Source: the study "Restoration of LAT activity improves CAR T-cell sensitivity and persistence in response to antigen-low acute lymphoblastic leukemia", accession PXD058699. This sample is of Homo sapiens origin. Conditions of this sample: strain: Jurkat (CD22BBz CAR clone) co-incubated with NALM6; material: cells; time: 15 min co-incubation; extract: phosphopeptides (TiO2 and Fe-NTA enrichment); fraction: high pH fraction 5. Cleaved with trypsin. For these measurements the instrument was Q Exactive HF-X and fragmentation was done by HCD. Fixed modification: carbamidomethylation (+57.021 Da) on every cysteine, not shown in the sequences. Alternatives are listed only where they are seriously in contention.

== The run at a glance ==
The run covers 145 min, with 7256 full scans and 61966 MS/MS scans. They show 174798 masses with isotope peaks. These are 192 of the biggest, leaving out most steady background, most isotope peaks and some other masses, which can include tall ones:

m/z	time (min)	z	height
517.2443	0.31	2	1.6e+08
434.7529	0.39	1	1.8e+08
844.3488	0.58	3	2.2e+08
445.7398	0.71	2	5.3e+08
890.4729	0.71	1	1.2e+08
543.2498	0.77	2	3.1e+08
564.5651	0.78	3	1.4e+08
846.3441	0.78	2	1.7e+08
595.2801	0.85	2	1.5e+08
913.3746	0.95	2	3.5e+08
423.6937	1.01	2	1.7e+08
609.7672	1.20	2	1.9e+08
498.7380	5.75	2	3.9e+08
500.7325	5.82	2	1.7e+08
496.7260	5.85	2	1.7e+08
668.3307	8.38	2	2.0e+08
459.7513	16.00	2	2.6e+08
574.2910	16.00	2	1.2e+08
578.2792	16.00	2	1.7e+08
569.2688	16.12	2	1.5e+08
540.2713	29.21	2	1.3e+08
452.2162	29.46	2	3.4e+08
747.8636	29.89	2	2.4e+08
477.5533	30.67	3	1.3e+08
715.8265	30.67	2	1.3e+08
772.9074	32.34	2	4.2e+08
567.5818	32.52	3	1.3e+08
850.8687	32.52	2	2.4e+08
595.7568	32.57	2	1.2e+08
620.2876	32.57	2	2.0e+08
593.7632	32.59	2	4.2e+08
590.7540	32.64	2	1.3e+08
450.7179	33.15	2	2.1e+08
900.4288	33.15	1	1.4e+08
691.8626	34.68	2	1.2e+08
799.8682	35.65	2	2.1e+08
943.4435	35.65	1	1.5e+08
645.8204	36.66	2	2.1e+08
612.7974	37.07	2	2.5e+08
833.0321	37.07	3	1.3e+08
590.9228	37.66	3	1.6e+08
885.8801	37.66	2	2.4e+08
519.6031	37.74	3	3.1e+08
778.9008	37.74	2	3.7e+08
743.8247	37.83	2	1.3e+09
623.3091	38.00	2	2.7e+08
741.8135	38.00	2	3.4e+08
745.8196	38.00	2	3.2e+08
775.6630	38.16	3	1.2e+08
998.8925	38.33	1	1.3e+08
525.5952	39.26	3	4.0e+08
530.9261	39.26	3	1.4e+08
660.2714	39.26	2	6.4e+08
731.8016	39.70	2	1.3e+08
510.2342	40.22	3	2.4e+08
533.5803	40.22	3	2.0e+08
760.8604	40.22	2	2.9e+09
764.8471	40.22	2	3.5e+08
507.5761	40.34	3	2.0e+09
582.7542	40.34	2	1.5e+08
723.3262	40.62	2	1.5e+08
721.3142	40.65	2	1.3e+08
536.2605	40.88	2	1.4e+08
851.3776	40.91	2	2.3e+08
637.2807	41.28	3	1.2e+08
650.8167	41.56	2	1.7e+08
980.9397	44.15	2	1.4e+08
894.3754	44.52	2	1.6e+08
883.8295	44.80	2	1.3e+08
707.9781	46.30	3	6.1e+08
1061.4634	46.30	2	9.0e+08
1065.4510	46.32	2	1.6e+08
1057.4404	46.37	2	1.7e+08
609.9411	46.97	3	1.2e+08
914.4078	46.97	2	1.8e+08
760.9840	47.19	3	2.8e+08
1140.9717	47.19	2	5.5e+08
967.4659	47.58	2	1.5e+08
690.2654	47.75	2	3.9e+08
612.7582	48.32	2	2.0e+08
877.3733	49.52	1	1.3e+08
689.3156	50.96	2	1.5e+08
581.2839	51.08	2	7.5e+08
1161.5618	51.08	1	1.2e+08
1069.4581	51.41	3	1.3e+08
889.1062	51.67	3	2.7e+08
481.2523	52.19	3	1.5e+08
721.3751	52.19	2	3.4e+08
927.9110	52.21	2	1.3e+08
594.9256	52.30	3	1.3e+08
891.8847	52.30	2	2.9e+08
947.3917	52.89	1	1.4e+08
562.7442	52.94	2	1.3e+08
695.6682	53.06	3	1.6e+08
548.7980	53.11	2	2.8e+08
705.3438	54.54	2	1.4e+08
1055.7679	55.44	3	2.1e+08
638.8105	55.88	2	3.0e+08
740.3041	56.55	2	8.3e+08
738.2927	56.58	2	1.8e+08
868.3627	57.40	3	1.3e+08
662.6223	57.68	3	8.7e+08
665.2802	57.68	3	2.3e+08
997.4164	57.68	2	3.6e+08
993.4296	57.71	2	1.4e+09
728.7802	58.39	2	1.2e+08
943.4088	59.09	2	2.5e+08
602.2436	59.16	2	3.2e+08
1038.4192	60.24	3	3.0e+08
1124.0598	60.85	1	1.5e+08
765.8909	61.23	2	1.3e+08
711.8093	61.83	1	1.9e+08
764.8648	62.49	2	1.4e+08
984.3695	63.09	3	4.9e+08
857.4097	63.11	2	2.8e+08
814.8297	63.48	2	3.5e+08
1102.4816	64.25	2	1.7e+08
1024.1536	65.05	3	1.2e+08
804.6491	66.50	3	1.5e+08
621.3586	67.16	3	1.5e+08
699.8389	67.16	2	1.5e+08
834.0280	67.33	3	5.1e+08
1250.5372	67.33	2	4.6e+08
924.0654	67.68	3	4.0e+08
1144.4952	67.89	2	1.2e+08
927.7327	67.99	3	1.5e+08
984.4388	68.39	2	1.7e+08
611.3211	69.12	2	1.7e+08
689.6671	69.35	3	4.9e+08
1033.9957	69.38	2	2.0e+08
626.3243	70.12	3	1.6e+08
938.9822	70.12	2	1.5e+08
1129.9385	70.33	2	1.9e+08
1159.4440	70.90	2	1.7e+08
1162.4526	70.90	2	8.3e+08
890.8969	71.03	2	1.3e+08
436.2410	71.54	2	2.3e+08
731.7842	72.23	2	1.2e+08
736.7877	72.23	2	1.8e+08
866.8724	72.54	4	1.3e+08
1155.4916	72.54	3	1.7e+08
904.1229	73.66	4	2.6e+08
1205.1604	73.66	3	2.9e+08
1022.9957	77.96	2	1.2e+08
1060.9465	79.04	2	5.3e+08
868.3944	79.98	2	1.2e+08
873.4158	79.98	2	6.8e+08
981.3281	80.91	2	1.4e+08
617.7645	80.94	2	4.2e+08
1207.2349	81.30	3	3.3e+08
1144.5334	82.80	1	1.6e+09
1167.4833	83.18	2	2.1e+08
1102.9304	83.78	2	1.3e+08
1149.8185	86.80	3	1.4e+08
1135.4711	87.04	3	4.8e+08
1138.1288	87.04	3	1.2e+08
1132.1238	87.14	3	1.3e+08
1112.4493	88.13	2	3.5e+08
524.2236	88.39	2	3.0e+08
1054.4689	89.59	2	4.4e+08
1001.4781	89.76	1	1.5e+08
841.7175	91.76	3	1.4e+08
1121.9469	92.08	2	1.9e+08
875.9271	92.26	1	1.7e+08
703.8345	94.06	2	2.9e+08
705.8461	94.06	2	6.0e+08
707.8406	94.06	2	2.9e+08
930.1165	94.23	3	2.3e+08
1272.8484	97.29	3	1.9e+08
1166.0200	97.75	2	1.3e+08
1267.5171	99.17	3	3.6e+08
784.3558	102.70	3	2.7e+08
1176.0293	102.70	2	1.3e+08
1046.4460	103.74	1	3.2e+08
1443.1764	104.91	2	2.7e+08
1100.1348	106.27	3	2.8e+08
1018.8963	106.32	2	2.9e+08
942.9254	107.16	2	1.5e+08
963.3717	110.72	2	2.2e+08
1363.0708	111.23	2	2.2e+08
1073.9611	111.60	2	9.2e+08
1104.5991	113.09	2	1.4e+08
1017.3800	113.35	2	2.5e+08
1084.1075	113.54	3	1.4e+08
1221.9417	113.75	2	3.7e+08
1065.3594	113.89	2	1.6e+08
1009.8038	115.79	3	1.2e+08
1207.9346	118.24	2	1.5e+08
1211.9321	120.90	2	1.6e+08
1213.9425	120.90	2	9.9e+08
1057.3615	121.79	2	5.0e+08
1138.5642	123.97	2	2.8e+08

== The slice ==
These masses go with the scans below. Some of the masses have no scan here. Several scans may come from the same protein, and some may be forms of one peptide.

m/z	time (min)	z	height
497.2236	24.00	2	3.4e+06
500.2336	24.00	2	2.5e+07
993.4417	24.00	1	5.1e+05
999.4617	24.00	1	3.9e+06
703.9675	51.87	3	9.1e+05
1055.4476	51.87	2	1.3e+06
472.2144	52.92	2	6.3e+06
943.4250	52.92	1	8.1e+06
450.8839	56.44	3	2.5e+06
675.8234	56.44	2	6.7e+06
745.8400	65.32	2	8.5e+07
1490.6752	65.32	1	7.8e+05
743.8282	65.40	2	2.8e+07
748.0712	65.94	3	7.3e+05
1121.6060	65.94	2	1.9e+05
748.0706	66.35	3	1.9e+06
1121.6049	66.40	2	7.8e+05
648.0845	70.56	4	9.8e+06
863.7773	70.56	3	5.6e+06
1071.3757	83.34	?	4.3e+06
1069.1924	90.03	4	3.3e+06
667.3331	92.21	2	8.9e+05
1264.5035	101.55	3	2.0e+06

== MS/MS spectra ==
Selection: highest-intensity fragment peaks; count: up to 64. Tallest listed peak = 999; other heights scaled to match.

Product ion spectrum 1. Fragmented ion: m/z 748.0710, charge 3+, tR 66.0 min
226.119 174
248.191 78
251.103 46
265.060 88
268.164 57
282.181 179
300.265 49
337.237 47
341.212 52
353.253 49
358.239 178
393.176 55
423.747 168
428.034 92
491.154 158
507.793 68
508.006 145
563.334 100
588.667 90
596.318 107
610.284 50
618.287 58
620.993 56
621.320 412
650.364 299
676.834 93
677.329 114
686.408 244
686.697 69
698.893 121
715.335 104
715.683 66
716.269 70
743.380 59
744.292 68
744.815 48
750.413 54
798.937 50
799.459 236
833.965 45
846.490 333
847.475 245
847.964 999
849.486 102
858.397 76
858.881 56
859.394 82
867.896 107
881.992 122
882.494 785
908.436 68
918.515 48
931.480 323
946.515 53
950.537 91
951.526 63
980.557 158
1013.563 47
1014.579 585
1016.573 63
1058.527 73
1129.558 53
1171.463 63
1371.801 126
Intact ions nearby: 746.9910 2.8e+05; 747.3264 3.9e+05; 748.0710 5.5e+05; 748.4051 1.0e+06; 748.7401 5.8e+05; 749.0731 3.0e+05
Proposed sequence: LAPVPS(+79.97)PEPQK(+4.03)PAPVSPESVK(+4.03) (firm, 99%)
Source protein: Chromosome alignment-maintaining phosphoprotein 1 (CHAMP1, Q96JM3)
Explained peaks: 882.494: y17-H3PO4^2, 1014.579: y10, 846.490: y8, 931.480: y17^2, 650.364: y6, 686.408: y13^2, 799.459: y15^2, 282.181: b3, 358.239: PQK(+4.03) internal, 226.119: PQ internal, 423.747: y8^2, 980.557: y19-H3PO4^2, 491.154: PS(+79.97)PE internal, 1371.801: y13, 563.334: y5, 265.060: PS(+79.97) internal, 716.269: PS(+79.97)PEPQ internal, 686.697: y19^3, 507.793: y10^2, 268.164: APV internal, 337.237: y3, 833.965: y16-H3PO4^2

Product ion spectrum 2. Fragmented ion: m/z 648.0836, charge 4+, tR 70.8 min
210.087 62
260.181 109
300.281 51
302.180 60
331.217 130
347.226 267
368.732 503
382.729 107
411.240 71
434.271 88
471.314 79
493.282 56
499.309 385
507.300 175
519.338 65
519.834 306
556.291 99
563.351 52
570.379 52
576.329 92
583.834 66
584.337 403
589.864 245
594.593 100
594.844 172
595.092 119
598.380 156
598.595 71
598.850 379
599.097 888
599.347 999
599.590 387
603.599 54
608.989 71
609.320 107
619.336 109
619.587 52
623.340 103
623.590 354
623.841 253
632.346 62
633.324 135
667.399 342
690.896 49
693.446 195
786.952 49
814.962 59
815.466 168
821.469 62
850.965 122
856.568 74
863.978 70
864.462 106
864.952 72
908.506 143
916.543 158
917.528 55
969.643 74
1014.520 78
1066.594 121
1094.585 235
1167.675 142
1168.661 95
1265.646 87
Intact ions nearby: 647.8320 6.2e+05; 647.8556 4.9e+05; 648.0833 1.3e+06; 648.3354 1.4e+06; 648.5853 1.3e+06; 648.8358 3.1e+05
Proposed sequence: R(+6.02)PAPAVS(+79.97)PGSWK(+4.03)PGPPGS(+79.97)PR(+6.02)PWK(+4.03) (firm, 99%)
Source protein: Chromosome alignment-maintaining phosphoprotein 1 (CHAMP1, Q96JM3)
Explained peaks: 584.337: y11-H3PO4^2, 499.309: b5, 623.590: p-H3PO4^4, 667.399: b7-H3PO4, 347.226: y5^2, 623.841: p-H3PO4^4 M+1, 1094.585: b11-H3PO4, 693.446: y5, 507.300: y9-H3PO4^2, 815.466: y15-H3PO4^2, 916.543: y8-H3PO4, 598.380: b6, 908.506: b10-H3PO4, 1167.675: y11-H3PO4, 633.324: y11^2, 331.217: b3, 260.181: b2, 609.320: y16^3 M+1, 382.729: b8-H3PO4^2, 864.462: y15^2, 556.291: y9^2, 434.271: y3, 1265.646: y11, 471.314: a5, 1014.520: y8, 608.989: y16^3, 411.240: b4-NH3, 821.469: b9-H3PO4, 570.379: a6, 786.952: y14-H3PO4^2, 690.896: b14-H3PO4^2

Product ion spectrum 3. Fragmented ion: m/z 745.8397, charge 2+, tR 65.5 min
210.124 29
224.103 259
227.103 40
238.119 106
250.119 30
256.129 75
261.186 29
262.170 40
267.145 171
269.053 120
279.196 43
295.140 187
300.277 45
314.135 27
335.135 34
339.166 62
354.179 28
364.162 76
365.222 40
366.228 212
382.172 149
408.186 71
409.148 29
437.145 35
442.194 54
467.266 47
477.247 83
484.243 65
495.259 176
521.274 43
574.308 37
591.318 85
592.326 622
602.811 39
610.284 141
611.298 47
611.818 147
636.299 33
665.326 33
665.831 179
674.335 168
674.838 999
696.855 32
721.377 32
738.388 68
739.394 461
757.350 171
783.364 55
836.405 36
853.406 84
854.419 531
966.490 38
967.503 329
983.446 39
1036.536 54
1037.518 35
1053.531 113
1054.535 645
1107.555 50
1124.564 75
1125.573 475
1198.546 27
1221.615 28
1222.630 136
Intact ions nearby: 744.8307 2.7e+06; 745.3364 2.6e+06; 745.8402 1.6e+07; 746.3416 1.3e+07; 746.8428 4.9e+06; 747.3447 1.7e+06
Proposed sequence: TS(+79.97)PASLDFPESQK(+4.03) (good, 90%) or T(+79.97)SPASLDFPESQK(+4.03) (speculative, 10%)
Source protein: Chromosome alignment-maintaining phosphoprotein 1 (CHAMP1, Q96JM3)
Explained peaks under the best match: 1054.535: y9, 592.326: y5, 854.419: y7, 1125.573: y10, 739.394: y6, 967.503: y8, 366.228: y3, 611.818: y11^2, 1222.630: y11, 269.053: b2, 238.119: PAS-H2O internal, 256.129: PAS internal, 484.243: PASLD internal, 339.166: b4-H3PO4, 1036.536: y9-H2O, 442.194: PESQ internal, 1107.555: y10-H2O, 279.196: y2, 227.103: PE internal, 262.170: y2-NH3, 602.811: y11-H2O^2, 574.308: y5-H2O, 836.405: y7-H2O, 437.145: b4, 1037.518: y9-NH3, 696.855: p-H3PO4^2, 721.377: y6-H2O, 409.148: a4, 261.186: y2-H2O, 314.135: PES internal

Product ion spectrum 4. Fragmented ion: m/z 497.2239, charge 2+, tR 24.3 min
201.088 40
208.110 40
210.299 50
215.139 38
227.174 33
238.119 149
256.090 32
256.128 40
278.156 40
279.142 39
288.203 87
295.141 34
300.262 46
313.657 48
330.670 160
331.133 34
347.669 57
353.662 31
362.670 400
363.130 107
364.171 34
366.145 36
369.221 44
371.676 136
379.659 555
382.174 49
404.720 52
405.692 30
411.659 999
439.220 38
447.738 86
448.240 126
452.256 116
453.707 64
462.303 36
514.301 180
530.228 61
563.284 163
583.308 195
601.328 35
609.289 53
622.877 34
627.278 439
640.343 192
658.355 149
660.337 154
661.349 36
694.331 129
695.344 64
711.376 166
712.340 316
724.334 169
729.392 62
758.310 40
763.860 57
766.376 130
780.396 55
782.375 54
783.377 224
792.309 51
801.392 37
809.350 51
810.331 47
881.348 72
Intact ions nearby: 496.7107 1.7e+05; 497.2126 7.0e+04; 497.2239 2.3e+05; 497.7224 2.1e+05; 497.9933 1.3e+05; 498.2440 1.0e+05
Proposed sequence: S(+79.97)PAGSPELR (good, 90%) or SPAGS(+79.97)PELR (speculative, 10%)
Source protein: Chromosome alignment-maintaining phosphoprotein 1 (CHAMP1, Q96JM3)
Explained peaks under the best match: 640.343: y6-H2O, 514.301: y4, 711.376: y7-H2O, 238.119: b3-H3PO4, 658.355: y6, 448.240: p-H3PO4^2, 288.203: y2, 729.392: y7, 404.720: y8-H2O^2, 382.174: b5-H3PO4, 601.328: y5, 295.141: b4-H3PO4

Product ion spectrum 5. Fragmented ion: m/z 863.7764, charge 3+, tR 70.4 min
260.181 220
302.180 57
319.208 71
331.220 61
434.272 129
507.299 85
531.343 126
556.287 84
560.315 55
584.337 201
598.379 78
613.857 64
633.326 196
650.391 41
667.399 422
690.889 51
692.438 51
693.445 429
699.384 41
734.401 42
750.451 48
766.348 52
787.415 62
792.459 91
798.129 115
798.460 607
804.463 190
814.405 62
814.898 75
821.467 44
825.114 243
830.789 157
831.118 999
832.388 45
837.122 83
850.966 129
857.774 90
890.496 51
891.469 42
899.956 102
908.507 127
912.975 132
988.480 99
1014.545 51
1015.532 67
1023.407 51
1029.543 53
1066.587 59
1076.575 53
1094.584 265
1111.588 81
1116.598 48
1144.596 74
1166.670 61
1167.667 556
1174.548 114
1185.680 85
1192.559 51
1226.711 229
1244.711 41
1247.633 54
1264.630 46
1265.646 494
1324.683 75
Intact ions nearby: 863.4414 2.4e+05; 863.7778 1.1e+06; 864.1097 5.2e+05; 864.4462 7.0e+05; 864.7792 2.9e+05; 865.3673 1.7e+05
The same neutral mass as scan 2, at another charge and at about the same time. Recurring here: that scan's b2, b3, b6, y3, y5, y9^2, y11 and y11^2.
Proposed sequence: R(+6.02)PAPAVS(+79.97)PGSWK(+4.03)PGPPGS(+79.97)PR(+6.02)PWK(+4.03) (firm, 99%)
Source protein: Chromosome alignment-maintaining phosphoprotein 1 (CHAMP1, Q96JM3)
Explained peaks: 831.118: p-H3PO4^3, 1167.667: y11-H3PO4, 1265.646: y11, 693.445: y5, 667.399: b7-H3PO4, 1094.584: b11-H3PO4, 1226.711: b12-H3PO4, 260.181: b2, 584.337: y11-H3PO4^2, 633.326: y11^2, 912.975: y16^2, 434.272: y3, 908.507: b10-H3PO4, 1174.548: b11-H2O, 899.956: b18-H3PO4^2, 988.480: b10-H2O, 857.774: p-H2O^3, 507.299: y9-H3PO4^2, 556.287: y9^2, 1111.588: y9, 598.379: b6, 1324.683: b12, 319.208: y2-H2O, 613.857: b12-H3PO4^2, 331.220: b3, 560.315: PGSWK(+4.03) internal, 1247.633: y11-H2O, 1029.543: b20-H3PO4^2, 690.889: b14-H3PO4^2, 1192.559: b11, 1116.598: y21-H3PO4^2, 821.467: b9-H3PO4, 650.391: y12-H3PO4^2, 699.384: y12^2

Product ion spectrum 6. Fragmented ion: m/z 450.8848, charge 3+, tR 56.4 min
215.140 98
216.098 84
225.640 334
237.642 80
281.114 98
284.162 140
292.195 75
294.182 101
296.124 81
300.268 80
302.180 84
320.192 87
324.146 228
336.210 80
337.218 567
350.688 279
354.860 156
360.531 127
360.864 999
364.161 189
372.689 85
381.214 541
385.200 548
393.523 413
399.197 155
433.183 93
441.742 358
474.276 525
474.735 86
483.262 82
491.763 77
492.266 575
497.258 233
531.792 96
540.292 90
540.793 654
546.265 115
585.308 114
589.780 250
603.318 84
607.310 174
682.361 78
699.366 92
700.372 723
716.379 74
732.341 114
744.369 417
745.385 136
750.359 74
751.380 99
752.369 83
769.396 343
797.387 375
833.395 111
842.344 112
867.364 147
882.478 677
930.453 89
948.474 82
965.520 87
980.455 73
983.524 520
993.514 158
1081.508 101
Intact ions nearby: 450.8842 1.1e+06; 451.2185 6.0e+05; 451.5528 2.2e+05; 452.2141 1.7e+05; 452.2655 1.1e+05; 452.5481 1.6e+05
Proposed sequence: TAPTLS(+79.97)PEHWK(+4.03) (firm, 99%)
Source protein: Chromosome alignment-maintaining phosphoprotein 1 (CHAMP1, Q96JM3)
Explained peaks: 700.372: y5, 882.478: y7-H3PO4, 540.793: y9-H3PO4^2, 492.266: y8-H3PO4^2, 337.218: y2, 385.200: y6-H3PO4^2, 474.276: y3, 983.524: y8-H3PO4, 393.523: y9^3, 441.742: y7-H3PO4^2, 769.396: y6-H3PO4, 350.688: y5^2, 589.780: y9^2, 324.146: HW internal, 364.161: PEH internal, 867.364: y6, 585.308: y4-H2O, 1081.508: y8, 215.140: TL internal, 320.192: y2-NH3, 603.318: y4, 237.642: y3^2, 682.361: y5-H2O, 980.455: y7

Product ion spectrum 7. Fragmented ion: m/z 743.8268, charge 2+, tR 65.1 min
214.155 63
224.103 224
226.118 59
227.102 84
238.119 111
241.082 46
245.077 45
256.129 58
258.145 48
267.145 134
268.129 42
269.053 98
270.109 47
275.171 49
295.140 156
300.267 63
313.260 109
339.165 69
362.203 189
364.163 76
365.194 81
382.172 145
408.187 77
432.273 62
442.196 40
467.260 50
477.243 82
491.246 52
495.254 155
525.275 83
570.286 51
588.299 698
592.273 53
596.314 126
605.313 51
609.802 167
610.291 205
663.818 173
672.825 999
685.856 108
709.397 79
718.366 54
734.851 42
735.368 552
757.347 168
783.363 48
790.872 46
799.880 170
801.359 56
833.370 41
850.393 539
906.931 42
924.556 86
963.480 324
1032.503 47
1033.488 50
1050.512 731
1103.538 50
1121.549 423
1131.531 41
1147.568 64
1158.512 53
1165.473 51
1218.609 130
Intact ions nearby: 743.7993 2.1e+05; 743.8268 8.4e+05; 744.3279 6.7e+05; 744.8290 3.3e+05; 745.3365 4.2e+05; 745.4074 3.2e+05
Relative to scan 3, this peptide measures about 4.03 Da lighter. Shared peaks include scan 3's b2. Moved by the same mass: scan 3's y2 to 275.171, y3 to 362.203, y5 to 588.299, y6 to 735.368, y7 to 850.393.
Proposed sequence: TS(+79.97)PASLDFPESQK (good, 90%) or T(+79.97)SPASLDFPESQK (speculative, 5%)
Source protein: Chromosome alignment-maintaining phosphoprotein 1 (CHAMP1, Q96JM3)
Explained peaks under the best match: 1050.512: y9, 588.299: y5, 735.368: y6, 850.393: y7, 1121.549: y10, 963.480: y8, 362.203: y3, 609.802: y11^2, 1218.609: y11, 238.119: PAS-H2O internal, 269.053: b2, 227.102: PE internal, 339.165: b4-H3PO4, 256.129: PAS internal, 491.246: y4, 570.286: y5-H2O, 1103.538: y10-H2O, 1033.488: y9-NH3, 275.171: y2, 258.145: y2-NH3, 1032.503: y9-H2O, 268.129: b3-H3PO4, 833.370: y7-NH3, 442.196: PESQ internal

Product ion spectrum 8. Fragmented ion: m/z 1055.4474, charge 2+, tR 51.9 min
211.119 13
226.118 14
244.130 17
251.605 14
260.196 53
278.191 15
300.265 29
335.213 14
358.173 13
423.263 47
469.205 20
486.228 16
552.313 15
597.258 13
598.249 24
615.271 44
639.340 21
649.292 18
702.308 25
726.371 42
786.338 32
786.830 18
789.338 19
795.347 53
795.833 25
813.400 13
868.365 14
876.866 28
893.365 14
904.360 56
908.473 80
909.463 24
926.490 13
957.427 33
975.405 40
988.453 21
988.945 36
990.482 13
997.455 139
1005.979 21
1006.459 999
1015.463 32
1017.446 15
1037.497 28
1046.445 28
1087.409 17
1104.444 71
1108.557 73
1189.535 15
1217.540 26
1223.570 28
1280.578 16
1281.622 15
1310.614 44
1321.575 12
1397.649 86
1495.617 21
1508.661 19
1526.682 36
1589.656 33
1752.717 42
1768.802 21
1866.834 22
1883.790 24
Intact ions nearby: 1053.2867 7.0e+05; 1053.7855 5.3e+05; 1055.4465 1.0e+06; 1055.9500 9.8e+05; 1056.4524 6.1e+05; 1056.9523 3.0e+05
Proposed sequence: KDNQESSDAELS(+79.97)SSEYIK (good, 95%)
Source protein: Chromosome alignment-maintaining phosphoprotein 1 (CHAMP1, Q96JM3)
Explained peaks: 1006.459: y8, 1397.649: y13-H3PO4, 908.473: y8-H3PO4, 1108.557: y10-H3PO4, 1104.444: b10, 904.360: b8, 260.196: y2, 795.347: b15-H3PO4^2, 423.263: y3, 1310.614: y12-H3PO4, 615.271: b5, 1752.717: y15, 726.371: y6, 975.405: b9, 1526.682: y14-H3PO4, 1589.656: b15-H3PO4, 1046.445: p-H2O^2, 1037.497: y9-H3PO4, 1223.570: y11-H3PO4, 876.866: y15^2, 1217.540: b11, 702.308: b6, 1883.790: y17-H3PO4, 598.249: b5-NH3, 639.340: y5, 1768.802: y16-H3PO4, 1495.617: y13, 988.453: y8-H2O, 469.205: b4-NH3, 789.338: b7, 244.130: b2, 1087.409: b10-NH3, 486.228: b4, 552.313: y4, 1189.535: a11, 868.365: y15-NH3^2, 226.118: b2-H2O, 893.365: y7, 358.173: b3, 597.258: b5-H2O, 1321.575: y11

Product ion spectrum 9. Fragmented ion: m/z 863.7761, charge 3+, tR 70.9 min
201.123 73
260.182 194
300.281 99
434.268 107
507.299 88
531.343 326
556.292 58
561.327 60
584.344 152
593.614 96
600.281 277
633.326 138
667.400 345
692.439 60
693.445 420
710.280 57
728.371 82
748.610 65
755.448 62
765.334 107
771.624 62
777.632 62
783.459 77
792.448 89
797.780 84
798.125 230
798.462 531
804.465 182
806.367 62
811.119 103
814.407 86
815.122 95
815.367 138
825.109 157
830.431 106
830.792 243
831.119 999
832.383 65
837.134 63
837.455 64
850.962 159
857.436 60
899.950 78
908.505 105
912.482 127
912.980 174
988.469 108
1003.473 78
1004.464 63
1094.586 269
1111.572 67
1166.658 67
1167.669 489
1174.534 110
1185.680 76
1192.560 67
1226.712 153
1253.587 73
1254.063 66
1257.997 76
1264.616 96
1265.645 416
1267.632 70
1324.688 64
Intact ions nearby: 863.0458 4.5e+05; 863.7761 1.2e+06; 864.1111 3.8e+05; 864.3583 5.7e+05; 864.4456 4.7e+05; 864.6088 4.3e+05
Same precursor as scan 5 and at about the same time. Recurring here: scan 5's b12, y3, y5, y9, y9^2, y11, y11^2 and y16^2.
Proposed sequence: R(+6.02)PAPAVS(+79.97)PGSWK(+4.03)PGPPGS(+79.97)PR(+6.02)PWK(+4.03) (good, 90%)
Source protein: Chromosome alignment-maintaining phosphoprotein 1 (CHAMP1, Q96JM3)
Explained peaks: 831.119: p-H3PO4^3, 1167.669: y11-H3PO4, 693.445: y5, 1265.645: y11, 667.400: b7-H3PO4, 1094.586: b11-H3PO4, 260.182: b2, 912.980: y16^2, 1226.712: b12-H3PO4, 633.326: y11^2, 988.469: b10-H2O, 434.268: y3, 908.505: b10-H3PO4, 507.299: y9-H3PO4^2, 899.950: b18-H3PO4^2, 1192.560: b11, 1111.572: y9, 1324.688: b12, 556.292: y9^2

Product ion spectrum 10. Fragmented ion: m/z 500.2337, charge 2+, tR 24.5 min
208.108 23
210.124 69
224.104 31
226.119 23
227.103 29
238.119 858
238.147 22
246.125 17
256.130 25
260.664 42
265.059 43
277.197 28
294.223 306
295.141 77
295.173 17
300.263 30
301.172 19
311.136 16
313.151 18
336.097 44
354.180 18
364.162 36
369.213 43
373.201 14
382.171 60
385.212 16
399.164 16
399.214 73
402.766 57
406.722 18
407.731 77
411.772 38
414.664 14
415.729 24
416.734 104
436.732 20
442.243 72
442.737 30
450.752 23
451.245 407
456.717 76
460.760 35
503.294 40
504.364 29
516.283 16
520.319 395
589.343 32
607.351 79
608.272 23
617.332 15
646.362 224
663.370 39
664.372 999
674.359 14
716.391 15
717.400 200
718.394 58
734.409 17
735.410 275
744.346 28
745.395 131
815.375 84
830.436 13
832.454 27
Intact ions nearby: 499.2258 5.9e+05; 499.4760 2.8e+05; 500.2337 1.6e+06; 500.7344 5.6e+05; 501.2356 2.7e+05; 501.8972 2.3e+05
Relative to scan 4, this peptide measures about 6.02 Da heavier. Shifted by that mass: that scan's y2 to 294.223, y4 to 520.319, y5 to 607.351, y6 to 664.372, y7 to 735.410.
Proposed sequence: S(+79.97)PAGSPELR(+6.02) (firm, 99%)
Source protein: Chromosome alignment-maintaining phosphoprotein 1 (CHAMP1, Q96JM3)
Explained peaks: 664.372: y6, 238.119: b3-H3PO4, 451.245: p-H3PO4^2, 520.319: y4, 294.223: y2, 735.410: y7, 646.362: y6-H2O, 717.400: y7-H2O, 416.734: y8^2, 607.351: y5, 295.141: b4-H3PO4, 407.731: y8-H2O^2, 382.171: b5-H3PO4, 336.097: b3, 265.059: b2, 260.664: y4^2, 503.294: y4-NH3, 589.343: y5-H2O, 227.103: PE internal, 277.197: y2-NH3, 608.272: b7-H3PO4, 226.119: PAG internal, 313.151: PAGS internal, 295.173: y5-H2O^2

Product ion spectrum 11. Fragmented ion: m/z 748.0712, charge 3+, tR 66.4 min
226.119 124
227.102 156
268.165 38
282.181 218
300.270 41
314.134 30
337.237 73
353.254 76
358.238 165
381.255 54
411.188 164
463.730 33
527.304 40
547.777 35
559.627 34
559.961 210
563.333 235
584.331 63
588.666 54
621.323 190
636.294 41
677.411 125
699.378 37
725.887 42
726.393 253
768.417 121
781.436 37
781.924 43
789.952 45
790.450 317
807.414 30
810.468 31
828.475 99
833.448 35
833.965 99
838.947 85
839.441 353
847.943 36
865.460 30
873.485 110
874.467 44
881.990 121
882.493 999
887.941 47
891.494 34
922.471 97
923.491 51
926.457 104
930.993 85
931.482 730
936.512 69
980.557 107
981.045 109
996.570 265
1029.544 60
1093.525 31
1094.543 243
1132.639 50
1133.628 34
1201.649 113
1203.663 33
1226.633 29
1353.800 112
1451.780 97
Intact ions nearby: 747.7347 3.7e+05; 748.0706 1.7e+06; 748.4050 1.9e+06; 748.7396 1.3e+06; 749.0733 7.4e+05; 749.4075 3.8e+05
Same precursor as scan 1 and at about the same time. A modification may sit on another residue here, which would move the fragments between the two sites. Recurring here: that scan's b3, y3, y5 and y17^2.
Proposed sequence: LAPVPSPEPQK(+4.03)PAPVS(+79.97)PESVK(+4.03) (firm, 99%)
Source protein: Chromosome alignment-maintaining phosphoprotein 1 (CHAMP1, Q96JM3)
Explained peaks: 882.493: y17-H3PO4^2, 931.482: y17^2, 839.441: y15^2, 790.450: y15-H3PO4^2, 996.570: y10-H3PO4, 726.393: y13^2, 1094.543: y10, 563.333: y5, 282.181: b3, 358.238: PQK(+4.03) internal, 411.188: PSPE internal, 227.102: PE internal, 677.411: y13-H3PO4^2, 226.119: PQ internal, 1353.800: y13-H3PO4, 980.557: y19-H3PO4^2, 926.457: y8, 828.475: y8-H3PO4, 833.965: y16-H3PO4^2, 922.471: y17-H2O^2, 1451.780: y13, 353.254: a4, 337.237: y3, 584.331: PEPQK(+4.03) internal, 1029.544: y19^2, 381.255: b4, 268.165: APV internal, 547.777: y10^2, 463.730: y8^2, 314.134: SPE internal

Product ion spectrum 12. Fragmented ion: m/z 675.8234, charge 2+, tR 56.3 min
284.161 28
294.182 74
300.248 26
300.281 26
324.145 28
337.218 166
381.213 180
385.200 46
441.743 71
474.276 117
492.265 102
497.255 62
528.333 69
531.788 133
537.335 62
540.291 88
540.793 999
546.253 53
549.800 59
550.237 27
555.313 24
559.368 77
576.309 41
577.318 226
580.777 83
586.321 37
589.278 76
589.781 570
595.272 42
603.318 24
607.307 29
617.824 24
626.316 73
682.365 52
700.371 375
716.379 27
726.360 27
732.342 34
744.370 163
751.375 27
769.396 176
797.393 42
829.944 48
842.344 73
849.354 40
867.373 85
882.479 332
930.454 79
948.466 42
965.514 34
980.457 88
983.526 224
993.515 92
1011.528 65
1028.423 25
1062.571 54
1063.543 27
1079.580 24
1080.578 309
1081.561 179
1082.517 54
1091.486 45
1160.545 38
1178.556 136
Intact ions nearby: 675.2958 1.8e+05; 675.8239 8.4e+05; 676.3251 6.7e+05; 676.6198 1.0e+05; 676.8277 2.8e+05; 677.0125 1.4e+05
The same neutral mass as scan 6, in a different charge state and at about the same time. Recurring here: scan 6's y2, y3, y4, y5, y6, y7 and y9^2.
Proposed sequence: TAPTLS(+79.97)PEHWK(+4.03) (firm, 99%)
Source protein: Chromosome alignment-maintaining phosphoprotein 1 (CHAMP1, Q96JM3)
Explained peaks: 540.793: y9-H3PO4^2, 589.781: y9^2, 700.371: y5, 882.479: y7-H3PO4, 1080.578: y9-H3PO4, 983.526: y8-H3PO4, 769.396: y6-H3PO4, 337.218: y2, 1178.556: y9, 474.276: y3, 492.265: y8-H3PO4^2, 980.457: y7, 867.373: y6, 580.777: y9-H2O^2, 441.743: y7-H3PO4^2, 682.365: y5-H2O, 385.200: y6-H3PO4^2, 576.309: y10-H3PO4^2, 849.354: y6-H2O, 1160.545: y9-H2O, 324.145: HW internal, 550.237: PEHW internal, 603.318: y4

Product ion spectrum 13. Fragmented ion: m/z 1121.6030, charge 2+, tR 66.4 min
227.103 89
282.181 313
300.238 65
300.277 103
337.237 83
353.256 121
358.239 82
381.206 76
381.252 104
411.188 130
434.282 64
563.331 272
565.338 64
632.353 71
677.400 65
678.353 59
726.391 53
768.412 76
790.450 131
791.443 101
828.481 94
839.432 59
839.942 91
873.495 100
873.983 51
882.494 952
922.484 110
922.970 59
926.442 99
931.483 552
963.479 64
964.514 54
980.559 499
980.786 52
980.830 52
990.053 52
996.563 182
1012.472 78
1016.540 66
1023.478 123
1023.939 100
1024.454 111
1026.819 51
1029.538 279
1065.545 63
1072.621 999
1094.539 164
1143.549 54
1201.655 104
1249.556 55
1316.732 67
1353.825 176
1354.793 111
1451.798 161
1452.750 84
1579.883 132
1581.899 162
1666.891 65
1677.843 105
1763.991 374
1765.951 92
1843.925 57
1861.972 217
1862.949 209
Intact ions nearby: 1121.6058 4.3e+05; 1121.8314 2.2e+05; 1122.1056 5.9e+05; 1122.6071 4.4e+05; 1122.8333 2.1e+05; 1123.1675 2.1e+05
The same neutral mass as scan 1, at another charge and at about the same time. A modification may sit on another residue here, which would move the fragments between the two sites. The peaks in common include that scan's b3, y3, y5 and y17^2.
Proposed sequence: LAPVPSPEPQK(+4.03)PAPVS(+79.97)PESVK(+4.03) (firm, 99%)
Source protein: Chromosome alignment-maintaining phosphoprotein 1 (CHAMP1, Q96JM3)
Explained peaks: 1072.621: p-H3PO4^2, 882.494: y17-H3PO4^2, 931.483: y17^2, 980.559: y19-H3PO4^2, 1763.991: y17-H3PO4, 282.181: b3, 1029.538: y19^2, 563.331: y5, 1861.972: y17, 996.563: y10-H3PO4, 1094.539: y10, 1581.899: b16-H3PO4, 1451.798: y13, 1579.883: y15-H3PO4, 790.450: y15-H3PO4^2, 411.188: PSPE internal, 353.256: a4, 922.484: y17-H2O^2, 1677.843: y15, 381.252: b4, 791.443: b8, 926.442: y8, 828.481: y8-H3PO4, 227.103: PE internal, 337.237: y3, 358.239: PQK(+4.03) internal, 632.353: y6-H3PO4, 1316.732: b13, 1016.540: b10, 677.400: y13-H3PO4^2, 565.338: b6, 922.970: y17-NH3^2, 839.432: y15^2, 1843.925: y17-H2O, 726.391: y13^2

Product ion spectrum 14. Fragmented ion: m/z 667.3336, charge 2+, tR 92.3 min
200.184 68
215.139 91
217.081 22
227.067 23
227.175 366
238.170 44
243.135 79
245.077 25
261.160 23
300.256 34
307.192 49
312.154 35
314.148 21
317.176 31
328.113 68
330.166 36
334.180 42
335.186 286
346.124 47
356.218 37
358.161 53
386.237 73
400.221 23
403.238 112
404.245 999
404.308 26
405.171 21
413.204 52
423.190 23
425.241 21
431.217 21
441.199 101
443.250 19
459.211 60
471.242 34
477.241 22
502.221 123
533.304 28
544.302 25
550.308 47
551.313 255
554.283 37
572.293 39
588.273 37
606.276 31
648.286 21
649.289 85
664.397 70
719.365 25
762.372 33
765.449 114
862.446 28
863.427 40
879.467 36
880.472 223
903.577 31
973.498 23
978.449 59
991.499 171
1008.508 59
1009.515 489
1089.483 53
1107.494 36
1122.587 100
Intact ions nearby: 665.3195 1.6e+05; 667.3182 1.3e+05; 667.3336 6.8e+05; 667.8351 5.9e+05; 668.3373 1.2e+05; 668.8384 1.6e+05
Proposed sequence: LLEDTLFPS(+79.97)SK(+4.03) (good, 90%) or LLEDTLFPSS(+79.97)K(+4.03) (speculative, 10%)
Source protein: Chromosome alignment-maintaining phosphoprotein 1 (CHAMP1, Q96JM3)
Explained peaks under the best match: 404.245: y4-H3PO4, 1009.515: y9-H3PO4, 227.175: b2, 551.313: y5-H3PO4, 880.472: y8-H3PO4, 502.221: y4, 765.449: y7-H3PO4, 215.139: TL internal, 649.289: y5, 243.135: LE internal, 664.397: y6-H3PO4, 328.113: EDT-H2O internal, 459.211: LEDT internal, 978.449: y8, 1089.483: y9-H2O, 358.161: LED internal, 307.192: y3-H3PO4, 346.124: EDT internal, 238.170: y2, 863.427: y7, 572.293: b5, 356.218: b3, 554.283: b5-H2O, 1107.494: y9, 330.166: DTL internal, 312.154: DTL-H2O internal, 471.242: b4, 762.372: y6, 544.302: a5, 245.077: ED internal, 227.067: ED-H2O internal, 261.160: LF internal, 217.081: DT internal, 405.171: y3, 443.250: a4

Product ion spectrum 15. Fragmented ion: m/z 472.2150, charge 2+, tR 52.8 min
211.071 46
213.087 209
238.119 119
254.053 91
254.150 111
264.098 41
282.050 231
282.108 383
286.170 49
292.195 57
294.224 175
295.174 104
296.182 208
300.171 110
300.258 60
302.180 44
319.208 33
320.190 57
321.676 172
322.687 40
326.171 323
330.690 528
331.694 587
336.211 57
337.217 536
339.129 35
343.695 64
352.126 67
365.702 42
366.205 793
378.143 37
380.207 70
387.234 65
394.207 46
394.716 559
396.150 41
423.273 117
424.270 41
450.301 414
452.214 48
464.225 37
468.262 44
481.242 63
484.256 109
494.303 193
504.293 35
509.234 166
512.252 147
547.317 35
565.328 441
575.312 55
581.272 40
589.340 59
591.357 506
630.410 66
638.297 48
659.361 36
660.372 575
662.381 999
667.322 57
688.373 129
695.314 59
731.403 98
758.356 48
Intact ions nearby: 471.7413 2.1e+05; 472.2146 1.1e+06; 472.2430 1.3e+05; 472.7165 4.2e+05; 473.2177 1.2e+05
Proposed sequence: GGS(+79.97)PDLWK(+4.03) (firm, 99%)
Source protein: Chromosome alignment-maintaining phosphoprotein 1 (CHAMP1, Q96JM3)
Explained peaks: 662.381: y5, 366.205: y6-H3PO4^2, 331.694: y5^2, 394.716: y7-H3PO4^2, 337.217: y2, 565.328: y4, 450.301: y3, 326.171: PDL internal, 282.050: b3, 213.087: PD internal, 509.234: b6-H3PO4, 512.252: PDLW internal, 300.171: LW internal, 731.403: y6-H3PO4, 254.053: a3, 695.314: b7-H3PO4, 320.190: y2-NH3, 396.150: b5-H3PO4, 322.687: y5-H2O^2, 547.317: y4-H2O, 319.208: y2-H2O

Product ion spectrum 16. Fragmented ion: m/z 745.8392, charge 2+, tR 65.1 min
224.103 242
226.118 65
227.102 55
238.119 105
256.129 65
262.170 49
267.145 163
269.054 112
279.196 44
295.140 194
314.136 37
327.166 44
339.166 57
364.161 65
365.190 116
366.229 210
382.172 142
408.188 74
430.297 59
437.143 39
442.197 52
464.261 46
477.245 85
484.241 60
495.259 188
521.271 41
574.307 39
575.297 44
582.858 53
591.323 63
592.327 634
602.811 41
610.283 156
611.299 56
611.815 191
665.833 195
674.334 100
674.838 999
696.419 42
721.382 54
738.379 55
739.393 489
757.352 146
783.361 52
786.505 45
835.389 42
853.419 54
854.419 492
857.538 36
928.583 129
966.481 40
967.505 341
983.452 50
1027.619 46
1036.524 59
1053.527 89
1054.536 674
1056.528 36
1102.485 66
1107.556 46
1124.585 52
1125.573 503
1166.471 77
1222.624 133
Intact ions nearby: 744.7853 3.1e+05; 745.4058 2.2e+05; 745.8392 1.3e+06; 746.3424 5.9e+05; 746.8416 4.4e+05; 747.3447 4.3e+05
The same precursor as scan 3 and at about the same time. Recurring here: scan 3's y5, y6, y7, y8, y9, y10, y11 and y11^2.
Proposed sequence: TS(+79.97)PASLDFPESQK(+4.03) (good, 90%) or T(+79.97)SPASLDFPESQK(+4.03) (speculative, 10%)
Source protein: Chromosome alignment-maintaining phosphoprotein 1 (CHAMP1, Q96JM3)
Explained peaks under the best match: 1054.536: y9, 592.327: y5, 1125.573: y10, 854.419: y7, 739.393: y6, 967.505: y8, 366.229: y3, 611.815: y11^2, 1222.624: y11, 269.054: b2, 238.119: PAS-H2O internal, 256.129: PAS internal, 484.241: PASLD internal, 1036.524: y9-H2O, 339.166: b4-H3PO4, 227.102: PE internal, 721.382: y6-H2O, 442.197: PESQ internal, 262.170: y2-NH3, 1107.556: y10-H2O, 279.196: y2, 575.297: y5-NH3, 602.811: y11-H2O^2, 437.143: b4, 314.136: PES internal

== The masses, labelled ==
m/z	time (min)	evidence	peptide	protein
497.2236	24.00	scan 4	S(+79.97)PAGSPELR (site uncertain)	CHAMP1
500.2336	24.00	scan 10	S(+79.97)PAGSPELR(+6.02)	CHAMP1
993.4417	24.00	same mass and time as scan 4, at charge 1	S(+79.97)PAGSPELR (site uncertain)	CHAMP1
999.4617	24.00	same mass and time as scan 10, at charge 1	S(+79.97)PAGSPELR(+6.02)	CHAMP1
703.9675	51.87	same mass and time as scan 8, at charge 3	KDNQESSDAELS(+79.97)SSEYIK	CHAMP1
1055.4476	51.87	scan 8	KDNQESSDAELS(+79.97)SSEYIK	CHAMP1
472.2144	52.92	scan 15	GGS(+79.97)PDLWK(+4.03)	CHAMP1
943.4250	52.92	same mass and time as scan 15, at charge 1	GGS(+79.97)PDLWK(+4.03)	CHAMP1
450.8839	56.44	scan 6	TAPTLS(+79.97)PEHWK(+4.03)	CHAMP1
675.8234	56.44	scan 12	TAPTLS(+79.97)PEHWK(+4.03)	CHAMP1
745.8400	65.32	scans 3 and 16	TS(+79.97)PASLDFPESQK(+4.03) (site uncertain)	CHAMP1
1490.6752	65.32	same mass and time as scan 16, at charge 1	TS(+79.97)PASLDFPESQK(+4.03) (site uncertain)	CHAMP1
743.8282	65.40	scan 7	TS(+79.97)PASLDFPESQK (site uncertain)	CHAMP1
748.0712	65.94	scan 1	LAPVPS(+79.97)PEPQK(+4.03)PAPVSPESVK(+4.03)	CHAMP1
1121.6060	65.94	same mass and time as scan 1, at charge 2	LAPVPS(+79.97)PEPQK(+4.03)PAPVSPESVK(+4.03)	CHAMP1
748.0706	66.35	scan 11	LAPVPSPEPQK(+4.03)PAPVS(+79.97)PESVK(+4.03)	CHAMP1
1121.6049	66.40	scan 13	LAPVPSPEPQK(+4.03)PAPVS(+79.97)PESVK(+4.03)	CHAMP1
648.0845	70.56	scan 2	R(+6.02)PAPAVS(+79.97)PGSWK(+4.03)PGPPGS(+79.97)PR(+6.02)PWK(+4.03)	CHAMP1
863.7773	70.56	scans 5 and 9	R(+6.02)PAPAVS(+79.97)PGSWK(+4.03)PGPPGS(+79.97)PR(+6.02)PWK(+4.03)	CHAMP1
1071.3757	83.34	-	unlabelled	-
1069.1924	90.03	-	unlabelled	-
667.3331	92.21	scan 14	LLEDTLFPS(+79.97)SK(+4.03) (site uncertain)	CHAMP1
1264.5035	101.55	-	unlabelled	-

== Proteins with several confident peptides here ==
- Scans 1, 2, 3, 4, 5, 6, 7, 8, 9, 10, 11, 12, 13, 14, 15 and 16: 8 peptides of Chromosome alignment-maintaining phosphoprotein 1 (CHAMP1, Q96JM3). These scans cover residues 199-219, 302-324, 400-410, 432-440, 458-470, 474-481, 607-617 and 621-638 of its 812 residues.